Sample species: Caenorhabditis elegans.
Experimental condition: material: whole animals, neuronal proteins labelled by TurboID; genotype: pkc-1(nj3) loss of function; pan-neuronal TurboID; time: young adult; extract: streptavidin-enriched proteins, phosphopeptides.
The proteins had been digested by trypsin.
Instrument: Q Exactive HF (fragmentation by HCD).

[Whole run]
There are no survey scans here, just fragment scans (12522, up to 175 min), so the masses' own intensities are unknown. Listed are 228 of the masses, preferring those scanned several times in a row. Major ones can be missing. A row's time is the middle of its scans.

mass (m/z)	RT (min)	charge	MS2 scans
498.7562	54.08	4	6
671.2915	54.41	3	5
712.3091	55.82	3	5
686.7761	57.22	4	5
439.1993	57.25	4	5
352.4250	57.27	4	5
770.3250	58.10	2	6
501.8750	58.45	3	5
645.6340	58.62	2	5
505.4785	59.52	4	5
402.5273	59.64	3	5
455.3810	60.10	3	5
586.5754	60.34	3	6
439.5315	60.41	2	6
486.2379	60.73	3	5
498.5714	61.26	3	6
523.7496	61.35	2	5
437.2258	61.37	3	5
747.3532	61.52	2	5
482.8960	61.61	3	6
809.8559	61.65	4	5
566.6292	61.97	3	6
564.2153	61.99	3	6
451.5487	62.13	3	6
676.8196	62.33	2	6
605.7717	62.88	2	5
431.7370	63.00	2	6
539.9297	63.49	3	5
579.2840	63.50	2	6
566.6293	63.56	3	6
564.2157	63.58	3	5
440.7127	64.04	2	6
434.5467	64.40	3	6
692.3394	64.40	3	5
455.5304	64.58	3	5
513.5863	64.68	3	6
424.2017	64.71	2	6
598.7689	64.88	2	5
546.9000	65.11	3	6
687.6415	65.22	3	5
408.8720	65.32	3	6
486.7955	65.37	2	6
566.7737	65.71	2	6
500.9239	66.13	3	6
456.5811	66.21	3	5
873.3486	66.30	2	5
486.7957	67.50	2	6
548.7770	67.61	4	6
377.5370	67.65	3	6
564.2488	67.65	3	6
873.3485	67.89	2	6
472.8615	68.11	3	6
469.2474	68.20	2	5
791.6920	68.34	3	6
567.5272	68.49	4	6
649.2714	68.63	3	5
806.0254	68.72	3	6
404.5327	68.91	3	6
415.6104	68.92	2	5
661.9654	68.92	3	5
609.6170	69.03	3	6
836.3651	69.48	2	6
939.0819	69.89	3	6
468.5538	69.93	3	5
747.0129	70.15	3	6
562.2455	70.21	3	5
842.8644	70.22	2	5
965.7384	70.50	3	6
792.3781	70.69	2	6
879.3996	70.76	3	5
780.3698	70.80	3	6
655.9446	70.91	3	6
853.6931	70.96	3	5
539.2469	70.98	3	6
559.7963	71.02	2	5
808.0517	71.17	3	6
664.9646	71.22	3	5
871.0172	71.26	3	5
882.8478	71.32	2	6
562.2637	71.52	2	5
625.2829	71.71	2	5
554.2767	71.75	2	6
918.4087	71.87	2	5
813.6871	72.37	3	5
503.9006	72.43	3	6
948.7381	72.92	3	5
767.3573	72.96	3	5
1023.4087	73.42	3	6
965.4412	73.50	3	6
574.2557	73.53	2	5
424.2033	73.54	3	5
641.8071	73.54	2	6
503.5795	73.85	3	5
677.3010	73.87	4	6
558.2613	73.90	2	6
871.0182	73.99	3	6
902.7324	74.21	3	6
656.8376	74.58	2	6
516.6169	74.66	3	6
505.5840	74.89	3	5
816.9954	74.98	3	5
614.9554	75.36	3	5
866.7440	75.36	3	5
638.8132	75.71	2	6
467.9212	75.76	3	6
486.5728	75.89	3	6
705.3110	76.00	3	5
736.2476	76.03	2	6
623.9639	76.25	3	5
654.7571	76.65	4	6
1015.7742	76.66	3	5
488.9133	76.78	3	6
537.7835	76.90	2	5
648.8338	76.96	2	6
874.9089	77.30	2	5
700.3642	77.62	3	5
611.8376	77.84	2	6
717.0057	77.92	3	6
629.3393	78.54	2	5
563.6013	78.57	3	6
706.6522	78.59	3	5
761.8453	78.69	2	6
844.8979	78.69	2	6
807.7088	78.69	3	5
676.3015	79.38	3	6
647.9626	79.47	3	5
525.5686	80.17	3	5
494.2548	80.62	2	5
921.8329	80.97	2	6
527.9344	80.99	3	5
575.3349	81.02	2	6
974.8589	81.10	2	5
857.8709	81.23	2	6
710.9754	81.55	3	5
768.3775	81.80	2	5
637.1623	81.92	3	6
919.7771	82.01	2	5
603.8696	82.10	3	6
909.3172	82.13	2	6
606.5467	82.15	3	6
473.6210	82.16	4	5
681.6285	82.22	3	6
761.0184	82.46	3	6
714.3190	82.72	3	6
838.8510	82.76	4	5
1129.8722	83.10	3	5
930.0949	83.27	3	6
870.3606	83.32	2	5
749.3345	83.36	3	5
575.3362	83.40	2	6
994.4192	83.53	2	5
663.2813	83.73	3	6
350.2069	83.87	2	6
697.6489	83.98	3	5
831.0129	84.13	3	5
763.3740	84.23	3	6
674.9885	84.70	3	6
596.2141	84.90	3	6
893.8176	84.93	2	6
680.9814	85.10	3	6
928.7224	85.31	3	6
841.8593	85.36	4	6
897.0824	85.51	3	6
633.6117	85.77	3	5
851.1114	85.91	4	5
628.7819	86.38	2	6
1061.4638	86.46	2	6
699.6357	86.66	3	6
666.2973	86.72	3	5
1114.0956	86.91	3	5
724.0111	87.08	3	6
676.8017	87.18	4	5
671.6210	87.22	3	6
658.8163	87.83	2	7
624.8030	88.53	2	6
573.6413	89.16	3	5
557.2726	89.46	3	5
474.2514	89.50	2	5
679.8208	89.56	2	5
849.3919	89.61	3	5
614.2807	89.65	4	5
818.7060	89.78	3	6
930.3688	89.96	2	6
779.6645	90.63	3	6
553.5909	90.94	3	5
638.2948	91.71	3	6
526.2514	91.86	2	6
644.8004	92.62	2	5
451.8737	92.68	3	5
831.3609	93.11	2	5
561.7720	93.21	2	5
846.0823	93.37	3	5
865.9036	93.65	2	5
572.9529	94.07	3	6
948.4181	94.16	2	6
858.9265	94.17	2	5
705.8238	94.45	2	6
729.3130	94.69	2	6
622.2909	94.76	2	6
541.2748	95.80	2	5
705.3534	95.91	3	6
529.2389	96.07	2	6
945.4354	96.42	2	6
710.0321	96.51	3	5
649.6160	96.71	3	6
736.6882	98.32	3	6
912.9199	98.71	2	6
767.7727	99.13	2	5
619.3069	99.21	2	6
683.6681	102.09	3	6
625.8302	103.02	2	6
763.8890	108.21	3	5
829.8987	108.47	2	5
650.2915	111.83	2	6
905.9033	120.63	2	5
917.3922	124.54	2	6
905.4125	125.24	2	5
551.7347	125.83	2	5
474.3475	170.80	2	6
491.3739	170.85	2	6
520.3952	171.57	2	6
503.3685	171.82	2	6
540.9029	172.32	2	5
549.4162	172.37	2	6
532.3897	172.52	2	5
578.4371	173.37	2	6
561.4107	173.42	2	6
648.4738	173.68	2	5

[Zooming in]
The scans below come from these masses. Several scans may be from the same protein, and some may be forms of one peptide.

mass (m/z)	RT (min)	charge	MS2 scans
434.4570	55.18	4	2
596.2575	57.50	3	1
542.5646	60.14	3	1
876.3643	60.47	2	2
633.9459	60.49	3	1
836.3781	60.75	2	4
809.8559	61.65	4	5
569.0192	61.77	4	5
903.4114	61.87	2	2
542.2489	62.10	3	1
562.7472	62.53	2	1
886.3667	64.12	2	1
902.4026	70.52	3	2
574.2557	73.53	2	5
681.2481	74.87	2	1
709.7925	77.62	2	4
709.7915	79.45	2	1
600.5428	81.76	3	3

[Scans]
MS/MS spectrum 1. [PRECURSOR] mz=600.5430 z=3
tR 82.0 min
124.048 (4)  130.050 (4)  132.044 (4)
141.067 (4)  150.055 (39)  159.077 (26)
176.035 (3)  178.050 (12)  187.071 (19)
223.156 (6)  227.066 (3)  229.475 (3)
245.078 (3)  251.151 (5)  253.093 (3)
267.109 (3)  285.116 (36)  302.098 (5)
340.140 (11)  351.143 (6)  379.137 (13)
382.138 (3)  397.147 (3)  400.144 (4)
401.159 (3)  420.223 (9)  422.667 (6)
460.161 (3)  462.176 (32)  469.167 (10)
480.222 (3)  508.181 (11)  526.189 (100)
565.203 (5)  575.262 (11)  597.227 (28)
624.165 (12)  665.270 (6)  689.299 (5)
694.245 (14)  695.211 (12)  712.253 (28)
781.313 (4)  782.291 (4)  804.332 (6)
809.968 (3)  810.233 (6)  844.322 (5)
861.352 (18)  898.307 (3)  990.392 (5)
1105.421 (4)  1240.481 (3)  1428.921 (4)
Fragment annotation: no ion series assigned
Match: unassigned

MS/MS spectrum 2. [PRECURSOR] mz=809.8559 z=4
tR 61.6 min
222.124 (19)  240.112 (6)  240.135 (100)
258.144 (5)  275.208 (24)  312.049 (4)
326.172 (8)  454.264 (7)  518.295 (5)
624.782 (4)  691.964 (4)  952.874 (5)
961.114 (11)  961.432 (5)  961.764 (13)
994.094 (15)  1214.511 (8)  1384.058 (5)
Fragment annotation: 275.21 (y2 +KK), 518.30 (y4 +QD), 624.78 (y11 2+), 258.14 (b2 +EK), 454.26 (b4 +PV), 1214.51 (y22-H3PO4 2+), 240.14 (b2-H2O), 326.17 (internal-PVE)
Match: EKPVEKPEEPAVEEDS[Phospho]DGEGDEKDQDKK
Probability: 0.60

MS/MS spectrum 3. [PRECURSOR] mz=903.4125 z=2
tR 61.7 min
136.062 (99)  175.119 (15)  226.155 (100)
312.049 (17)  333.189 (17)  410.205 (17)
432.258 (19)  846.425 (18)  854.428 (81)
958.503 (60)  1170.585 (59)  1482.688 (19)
Fragment annotation: 175.12 (y1 +R), 333.19 (y3 +GT), 432.26 (y4 +V), 958.50 (y9), 1170.59 (y11 +PN[Deamidated]), 226.16 (b2 +KP), 1482.69 (y14-H3PO4), 410.21 (b4-H3PO4), 854.43 (prec-H3PO4 2+)
Match: KPS[Phospho]DQPN[Deamidated]GNQVQVGTR
Probability: 0.90

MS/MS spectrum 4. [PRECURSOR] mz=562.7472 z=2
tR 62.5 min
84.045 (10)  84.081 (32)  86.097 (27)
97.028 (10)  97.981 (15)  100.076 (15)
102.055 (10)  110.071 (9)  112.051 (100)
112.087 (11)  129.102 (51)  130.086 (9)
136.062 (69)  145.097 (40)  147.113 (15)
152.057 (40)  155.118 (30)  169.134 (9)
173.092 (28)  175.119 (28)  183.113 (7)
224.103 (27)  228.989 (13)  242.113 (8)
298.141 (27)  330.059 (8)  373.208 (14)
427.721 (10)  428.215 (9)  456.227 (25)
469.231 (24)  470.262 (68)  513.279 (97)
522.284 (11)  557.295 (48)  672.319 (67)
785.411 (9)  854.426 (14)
Fragment annotation: 147.11 (y1 +K), 373.21 (y3 +PE), 470.26 (y4 +P), 557.30 (y5 +S), 672.32 (y6 +D), 785.41 (y7 +L), 173.09 (b2 +AT), 129.10 (y1-H2O), 130.09 (y1-NH3), 854.43 (y8-H3PO4), 427.72 (y8-H3PO4 2+), 242.11 (b3-H3PO4), 145.10 (a2), 84.05 (E-H2O immonium), 84.08 (K-NH3 immonium), 86.10 (L/I immonium), 102.06 (E immonium)
Match: ATS[Phospho]LDSPPEK
Probability: 0.98

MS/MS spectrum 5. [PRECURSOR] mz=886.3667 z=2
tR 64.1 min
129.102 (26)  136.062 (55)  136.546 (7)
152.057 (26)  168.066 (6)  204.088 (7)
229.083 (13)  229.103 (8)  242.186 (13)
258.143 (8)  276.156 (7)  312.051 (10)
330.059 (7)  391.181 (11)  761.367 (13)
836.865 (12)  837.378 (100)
Fragment annotation: 276.16 (y2 +EK), 391.18 (y3 +D), 761.37 (y7), 242.19 (b2 +KL), 129.10 (y1-H2O), 258.14 (y2-H2O), 837.38 (prec-H3PO4 2+)
Match: KLS[Phospho]EGDDDAPSSVDEK
Probability: 0.90

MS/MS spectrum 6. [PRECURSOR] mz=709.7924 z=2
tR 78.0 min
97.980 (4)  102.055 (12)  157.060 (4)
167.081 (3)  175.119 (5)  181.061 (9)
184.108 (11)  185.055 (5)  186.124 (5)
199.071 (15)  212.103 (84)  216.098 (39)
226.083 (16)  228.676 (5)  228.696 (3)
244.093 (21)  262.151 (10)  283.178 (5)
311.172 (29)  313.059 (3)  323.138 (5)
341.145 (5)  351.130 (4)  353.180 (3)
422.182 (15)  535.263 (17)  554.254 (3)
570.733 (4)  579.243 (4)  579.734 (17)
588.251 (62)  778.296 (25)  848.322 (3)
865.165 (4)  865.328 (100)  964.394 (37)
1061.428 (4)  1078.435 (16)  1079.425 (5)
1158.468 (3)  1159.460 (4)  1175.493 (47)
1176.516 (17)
Fragment annotation: 175.12 (y1 +R), 262.15 (y2 +S), 422.18 (y3 +C[Carbamidomethyl]), 535.26 (y4 +I), 778.30 (y5 +Y[Phospho]), 865.33 (y6 +S), 964.39 (y7 +V), 1078.44 (y8 +N), 1175.49 (y9 +P), 588.25 (y9 2+), 244.09 (b2 +NE), 341.15 (b3 +P), 554.25 (b5 +NV), 1158.47 (y9-NH3), 579.24 (y9-H2O 2+), 579.73 (y9-NH3 2+), 226.08 (b2-H2O), 323.14 (b3-H2O), 216.10 (a2), 184.11 (internal-PN-CO), 212.10 (internal-PN), 311.17 (internal-PNV), 102.06 (E immonium)
Match: NEPNVSY[Phospho]IC[Carbamidomethyl]SR
Probability: 0.99

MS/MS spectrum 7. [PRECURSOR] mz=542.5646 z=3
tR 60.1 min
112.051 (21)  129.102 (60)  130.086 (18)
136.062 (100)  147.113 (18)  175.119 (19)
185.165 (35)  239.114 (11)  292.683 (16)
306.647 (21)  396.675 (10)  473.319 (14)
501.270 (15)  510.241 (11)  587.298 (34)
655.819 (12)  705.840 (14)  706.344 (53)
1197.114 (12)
Fragment annotation: no ion series assigned
Match: not identified

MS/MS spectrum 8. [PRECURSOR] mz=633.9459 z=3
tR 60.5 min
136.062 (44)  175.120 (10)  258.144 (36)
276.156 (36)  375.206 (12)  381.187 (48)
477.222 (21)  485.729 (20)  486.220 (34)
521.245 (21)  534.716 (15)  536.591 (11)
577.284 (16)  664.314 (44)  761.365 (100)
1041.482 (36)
Fragment annotation: 276.16 (y2 +EK), 577.28 (y5 +SVD), 664.31 (y6 +S), 761.37 (y7 +P), 381.19 (y7 2+), 534.72 (b9 2+), 258.14 (y2-H2O), 485.73 (b9-H3PO4 2+), 1041.48 (b10-H3PO4), 521.25 (b10-H3PO4 2+), 486.22 (internal-PSSVD)
Match: KKLS[Phospho]EGDDDAPSSVDEK
Probability: 0.90

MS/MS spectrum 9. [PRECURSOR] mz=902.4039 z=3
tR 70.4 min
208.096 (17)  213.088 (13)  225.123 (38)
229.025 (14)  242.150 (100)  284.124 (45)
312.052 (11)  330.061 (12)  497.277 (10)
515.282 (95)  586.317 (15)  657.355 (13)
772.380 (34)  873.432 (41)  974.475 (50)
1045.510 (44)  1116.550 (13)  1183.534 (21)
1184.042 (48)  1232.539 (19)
Fragment annotation: 515.28 (y5), 586.32 (y6 +A), 657.36 (y7 +A), 772.38 (y8 +D), 873.43 (y9 +T), 974.48 (y10 +T), 1045.51 (y11 +A), 1116.55 (y12 +A), 1232.54 (y26 2+), 242.15 (b2 +LQ), 497.28 (y5-H2O), 1183.53 (y26-H3PO4 2+), 225.12 (b2-NH3), 213.09 (internal-PD), 284.12 (internal-PDA), 1184.04 (y26-H3PO4 2+ M+1)
Match: LQPDAPS[Phospho]GEKGDGDAAAATTDAAPAAEK
Probability: 0.90

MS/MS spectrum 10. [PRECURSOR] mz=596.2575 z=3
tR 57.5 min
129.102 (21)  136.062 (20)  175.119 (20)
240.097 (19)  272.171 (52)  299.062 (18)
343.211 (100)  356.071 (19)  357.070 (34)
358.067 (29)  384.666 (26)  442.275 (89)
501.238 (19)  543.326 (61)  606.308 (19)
Fragment annotation: 175.12 (y1 +R), 272.17 (y2 +P), 343.21 (y3 +A), 442.28 (y4 +V), 543.33 (y5 +T), 501.24 (b4)
Match: RTENSSES[Phospho]SGETVAPR
Probability: 0.25
Also possible: RTENS[Phospho]SESSGETVAPR (0.20); RTENSSESS[Phospho]GETVAPR (0.20); RTENSS[Phospho]ESSGETVAPR (0.20)
Localization is not certain.

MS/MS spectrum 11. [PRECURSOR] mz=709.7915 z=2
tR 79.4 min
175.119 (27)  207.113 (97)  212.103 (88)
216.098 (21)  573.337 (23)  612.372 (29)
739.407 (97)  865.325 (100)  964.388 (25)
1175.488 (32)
The same precursor as scan 6. Recurring here: that scan's y1, y6, y7 and y9.
Fragment annotation: 175.12 (y1 +R), 865.33 (y6), 964.39 (y7 +V), 1175.49 (y9 +PN), 216.10 (a2)
Match: NEPNVSY[Phospho]IC[Carbamidomethyl]SR
Probability: 0.80
Also possible: NEPNVSYIC[Carbamidomethyl]S[Phospho]R (0.05)
Localization is not certain.

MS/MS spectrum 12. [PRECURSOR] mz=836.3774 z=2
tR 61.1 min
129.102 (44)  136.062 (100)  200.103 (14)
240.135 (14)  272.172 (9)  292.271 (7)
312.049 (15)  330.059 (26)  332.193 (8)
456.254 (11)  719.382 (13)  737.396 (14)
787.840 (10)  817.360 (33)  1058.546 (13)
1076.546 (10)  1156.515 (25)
Fragment annotation: 272.17 (y2 +PR), 456.25 (y4 +PS), 817.36 (y7 +PPS[Phospho]), 1156.52 (y11), 200.10 (b2 +AQ), 719.38 (y7-H3PO4), 1058.55 (y11-H3PO4)
Match: AQSAASPGGQPPS[Phospho]PSPR
Probability: 0.80
Also possible: AQSAASPGGQPPSPS[Phospho]PR (0.10)
Localization is not certain.

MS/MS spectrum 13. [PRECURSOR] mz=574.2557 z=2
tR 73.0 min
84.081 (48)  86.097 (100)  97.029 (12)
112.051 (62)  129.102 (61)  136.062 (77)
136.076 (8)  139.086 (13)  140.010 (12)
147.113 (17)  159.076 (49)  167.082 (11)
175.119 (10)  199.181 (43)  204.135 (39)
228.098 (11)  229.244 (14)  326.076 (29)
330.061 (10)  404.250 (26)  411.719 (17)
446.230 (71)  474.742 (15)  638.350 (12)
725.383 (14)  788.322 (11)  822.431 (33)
Fragment annotation: 147.11 (y1 +K), 204.14 (y2 +G), 404.25 (y4 +SL), 638.35 (y6 +YA), 725.38 (y7 +S), 822.43 (y8 +P), 411.72 (y8 2+), 159.08 (b2 +TG), 326.08 (b3 +S[Phospho]), 129.10 (y1-H2O), 446.23 (y9-H3PO4 2+), 474.74 (y10-H3PO4 2+), 228.10 (b3-H3PO4), 84.08 (K-NH3 immonium), 86.10 (L/I immonium), 136.08 (Y immonium)
Match: TGS[Phospho]PSYASLGK
Probability: 0.99

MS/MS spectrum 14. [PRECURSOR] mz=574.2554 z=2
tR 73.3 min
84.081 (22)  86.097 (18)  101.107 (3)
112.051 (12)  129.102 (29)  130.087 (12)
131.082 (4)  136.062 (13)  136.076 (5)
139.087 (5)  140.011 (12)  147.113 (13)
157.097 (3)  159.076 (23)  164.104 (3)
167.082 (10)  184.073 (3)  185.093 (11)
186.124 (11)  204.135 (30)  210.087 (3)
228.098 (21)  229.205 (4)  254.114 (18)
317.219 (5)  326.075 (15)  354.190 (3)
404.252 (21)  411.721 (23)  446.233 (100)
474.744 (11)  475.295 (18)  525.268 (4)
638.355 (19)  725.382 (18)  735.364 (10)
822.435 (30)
The same precursor as scan 13 and at about the same time. Shared peaks include that scan's b3, y1, y2, y4, y6, y7, y8 and y8 2+.
Fragment annotation: 147.11 (y1 +K), 204.14 (y2 +G), 317.22 (y3 +L), 404.25 (y4 +S), 475.30 (y5 +A), 638.36 (y6 +Y), 725.38 (y7 +S), 822.44 (y8 +P), 411.72 (y8 2+), 159.08 (b2 +TG), 326.08 (b3 +S[Phospho]), 129.10 (y1-H2O), 130.09 (y1-NH3), 186.12 (y2-H2O), 354.19 (y7-H2O 2+), 446.23 (y9-H3PO4 2+), 474.74 (y10-H3PO4 2+), 228.10 (b3-H3PO4), 131.08 (a2), 525.27 (prec-H3PO4 2+), 157.10 (internal-PS-CO), 167.08 (internal-PS-H2O), 185.09 (internal-PS), 84.08 (K-NH3 immonium), 86.10 (L/I immonium), 101.11 (K immonium), 136.08 (Y immonium)
Match: TGS[Phospho]PSYASLGK
Probability: 0.99

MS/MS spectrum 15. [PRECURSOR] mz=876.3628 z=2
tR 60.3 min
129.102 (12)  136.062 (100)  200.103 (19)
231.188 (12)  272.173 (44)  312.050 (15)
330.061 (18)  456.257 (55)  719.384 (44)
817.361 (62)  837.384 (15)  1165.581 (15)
Fragment annotation: 272.17 (y2 +PR), 456.26 (y4 +PS), 817.36 (y7 +PPS[Phospho]), 200.10 (b2 +AQ), 719.38 (y7-H3PO4), 837.38 (b10-H3PO4)
Match: AQSAAS[Phospho]PGGQPPS[Phospho]PSPR
Probability: 0.60
Also possible: AQS[Phospho]AASPGGQPPS[Phospho]PSPR (0.15); AQSAAS[Phospho]PGGQPPSPS[Phospho]PR (0.10)
Localization is not certain.

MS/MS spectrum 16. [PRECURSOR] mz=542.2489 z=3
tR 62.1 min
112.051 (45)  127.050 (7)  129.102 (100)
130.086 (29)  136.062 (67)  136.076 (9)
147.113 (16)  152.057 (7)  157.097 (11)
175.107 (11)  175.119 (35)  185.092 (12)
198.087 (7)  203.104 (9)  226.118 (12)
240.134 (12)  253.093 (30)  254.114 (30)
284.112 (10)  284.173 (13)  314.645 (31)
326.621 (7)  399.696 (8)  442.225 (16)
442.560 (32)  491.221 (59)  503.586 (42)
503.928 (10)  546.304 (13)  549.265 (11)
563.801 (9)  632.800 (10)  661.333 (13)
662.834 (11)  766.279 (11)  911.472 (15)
Fragment annotation: 175.12 (y1 +R), 491.22 (y5), 314.65 (y6 2+ +H), 399.70 (y8 2+ +GL), 911.47 (y9 +L), 563.80 (y11 2+ +SK), 203.10 (b2 +TT), 662.83 (y13-H3PO4 2+), 185.09 (b2-H2O), 175.11 (a2)
Match: TTS[Phospho]ESKLGLHGGSDR
Probability: 0.80
Also possible: TTSES[Phospho]KLGLHGGSDR (0.05); T[Phospho]TSESKLGLHGGSDR (0.05); TT[Phospho]SESKLGLHGGSDR (0.05)
Localization is not certain.

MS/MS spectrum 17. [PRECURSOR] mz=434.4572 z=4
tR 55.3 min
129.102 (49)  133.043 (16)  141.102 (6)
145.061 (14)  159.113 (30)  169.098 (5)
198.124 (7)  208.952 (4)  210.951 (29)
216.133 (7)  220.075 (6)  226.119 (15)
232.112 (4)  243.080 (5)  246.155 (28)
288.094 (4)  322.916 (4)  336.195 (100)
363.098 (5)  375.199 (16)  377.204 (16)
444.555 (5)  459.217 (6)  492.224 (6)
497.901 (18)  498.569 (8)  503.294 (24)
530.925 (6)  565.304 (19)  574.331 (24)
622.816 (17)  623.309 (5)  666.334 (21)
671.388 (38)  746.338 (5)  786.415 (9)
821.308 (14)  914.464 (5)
Fragment annotation: 246.16 (y2 +AR), 375.20 (y3 +E), 503.29 (y4 +K), 574.33 (y5 +A), 671.39 (y6 +P), 336.20 (y6 2+), 786.42 (y7 +D), 914.46 (y8 +Q), 565.30 (y10 2+ +SK), 377.20 (y10 3+), 622.82 (y11 2+ +D), 666.33 (y12 2+ +S), 444.56 (y12 3+), 746.34 (y13 2+ +C[Carbamidomethyl]), 497.90 (y13 3+), 530.93 (y14 3+ +V), 145.06 (b2 +GS), 226.12 (b3-H2O), 216.13 (a3), 141.10 (internal-PA-CO), 169.10 (internal-PA), 363.10 (internal-C[Carbamidomethyl]SD), 459.22 (internal-DSKQ), 133.04 (C(cam) immonium)
Match: GSVC[Carbamidomethyl]SDSKQDPAKEAR
Probability: 0.99

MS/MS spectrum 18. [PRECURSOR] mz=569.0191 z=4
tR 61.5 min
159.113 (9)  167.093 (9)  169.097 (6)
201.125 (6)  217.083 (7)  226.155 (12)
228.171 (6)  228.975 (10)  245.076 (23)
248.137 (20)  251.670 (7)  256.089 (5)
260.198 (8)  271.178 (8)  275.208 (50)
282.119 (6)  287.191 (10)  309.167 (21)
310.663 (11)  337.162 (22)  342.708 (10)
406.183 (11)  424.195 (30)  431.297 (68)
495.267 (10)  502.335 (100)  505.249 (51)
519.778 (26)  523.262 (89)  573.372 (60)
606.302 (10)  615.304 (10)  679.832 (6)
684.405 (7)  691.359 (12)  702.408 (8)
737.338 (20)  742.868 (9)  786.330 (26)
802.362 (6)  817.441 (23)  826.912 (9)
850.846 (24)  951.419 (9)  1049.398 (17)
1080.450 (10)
Fragment annotation: 275.21 (y2 +KK), 431.30 (y4 +GV), 502.34 (y5 +A), 251.67 (y5 2+), 573.37 (y6 +A), 287.19 (y6 2+), 702.41 (y7 +E), 817.44 (y8 +D), 337.16 (b4), 424.20 (b5 +S), 523.26 (b6 +V), 310.66 (b7 2+ +P), 691.36 (b8 +A), 786.33 (b15 2+), 850.85 (b16 2+ +E), 684.41 (y7-H2O), 342.71 (y7-H2O 2+), 742.87 (y14-H3PO4 2+), 826.91 (y16-H3PO4 2+), 406.18 (b5-H2O), 505.25 (b6-H2O), 615.30 (b13-H3PO4 2+), 679.83 (b14-H3PO4 2+), 737.34 (b15-H3PO4 2+), 309.17 (a4), 495.27 (a6), 169.10 (internal-PA), 217.08 (internal-ED-CO), 228.17 (internal-VK), 245.08 (internal-ED), 282.12 (internal-GHS)
Match: AAGHSVPAPRDS[Phospho]TEDEAAGVKK
Probability: 0.65
Also possible: AAGHSVPAPRDST[Phospho]EDEAAGVKK (0.35)
Localization is not certain.

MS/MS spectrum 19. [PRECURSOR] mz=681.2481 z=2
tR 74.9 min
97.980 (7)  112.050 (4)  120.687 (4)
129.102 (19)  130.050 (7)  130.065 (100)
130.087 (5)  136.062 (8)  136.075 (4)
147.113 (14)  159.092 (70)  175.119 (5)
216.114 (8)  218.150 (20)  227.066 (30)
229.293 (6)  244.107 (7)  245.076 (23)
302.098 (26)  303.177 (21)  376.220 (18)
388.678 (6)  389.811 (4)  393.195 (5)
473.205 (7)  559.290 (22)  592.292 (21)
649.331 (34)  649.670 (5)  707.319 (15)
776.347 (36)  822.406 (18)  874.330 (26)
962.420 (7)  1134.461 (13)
Fragment annotation: 147.11 (y1 +K), 218.15 (y2 +A), 376.22 (y4 +SA), 592.29 (y6 +SE), 707.32 (y7 +D), 130.05 (b1 +[Acetyl]-S), 245.08 (b2 +D), 302.10 (b3 +G), 129.10 (y1-H2O), 130.09 (y1-NH3), 776.35 (y8-H3PO4), 388.68 (y8-H3PO4 2+), 962.42 (y9-H3PO4), 1134.46 (y11-H3PO4), 227.07 (b2-H2O), 216.11 (internal-GW-CO), 244.11 (internal-GW), 159.09 (W immonium)
Match: [Acetyl]-SDGWS[Phospho]DSESAAK
Probability: 0.99

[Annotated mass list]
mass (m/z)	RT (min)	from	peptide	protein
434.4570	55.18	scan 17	GSVC[Carbamidomethyl]SDSKQDPAKEAR	eef-1A.1
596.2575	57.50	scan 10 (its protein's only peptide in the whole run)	RTENSSES[Phospho]SGETVAPR (site uncertain)	npp-16 (rests on one peptide)
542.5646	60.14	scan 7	not assigned	-
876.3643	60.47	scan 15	AQSAAS[Phospho]PGGQPPS[Phospho]PSPR (site uncertain)	egl-4
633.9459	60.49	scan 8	KKLS[Phospho]EGDDDAPSSVDEK	lsy-13
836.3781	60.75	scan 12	AQSAASPGGQPPS[Phospho]PSPR (site uncertain)	egl-4
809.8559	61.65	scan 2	EKPVEKPEEPAVEEDS[Phospho]DGEGDEKDQDKK (uncertain)	iffb-1, if the peptide is right
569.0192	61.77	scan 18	AAGHSVPAPRDS[Phospho]TEDEAAGVKK (site uncertain)	iffb-1
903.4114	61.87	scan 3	KPS[Phospho]DQPN[Deamidated]GNQVQVGTR	egl-4
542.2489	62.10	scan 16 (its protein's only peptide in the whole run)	TTS[Phospho]ESKLGLHGGSDR (site uncertain)	pek-1 (rests on one peptide)
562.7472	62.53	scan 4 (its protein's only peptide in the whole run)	ATS[Phospho]LDSPPEK	cima-1 (rests on one peptide)
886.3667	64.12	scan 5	KLS[Phospho]EGDDDAPSSVDEK	lsy-13
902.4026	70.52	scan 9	LQPDAPS[Phospho]GEKGDGDAAAATTDAAPAAEK	cey-4
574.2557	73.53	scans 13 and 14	TGS[Phospho]PSYASLGK	gei-15
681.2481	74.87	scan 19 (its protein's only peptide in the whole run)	[Acetyl]-SDGWS[Phospho]DSESAAK	glh-1 (rests on one peptide)
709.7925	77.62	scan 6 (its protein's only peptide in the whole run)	NEPNVSY[Phospho]IC[Carbamidomethyl]SR	gsk-3 (rests on one peptide)
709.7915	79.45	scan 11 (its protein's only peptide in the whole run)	NEPNVSY[Phospho]IC[Carbamidomethyl]SR (site uncertain)	gsk-3 (rests on one peptide)
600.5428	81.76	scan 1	not assigned	-

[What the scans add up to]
- Scans 3, 12 and 15: 2 peptides of cGMP-dependent protein kinase egl-4 (egl-4, O76360). These scans cover residues 43-58 and 122-138 of its 780 residues.
- Scans 5 and 8: 2 peptides of ING family member lsy-13 (lsy-13, A3QMD7). These scans cover residues 138-154 of its 247 residues.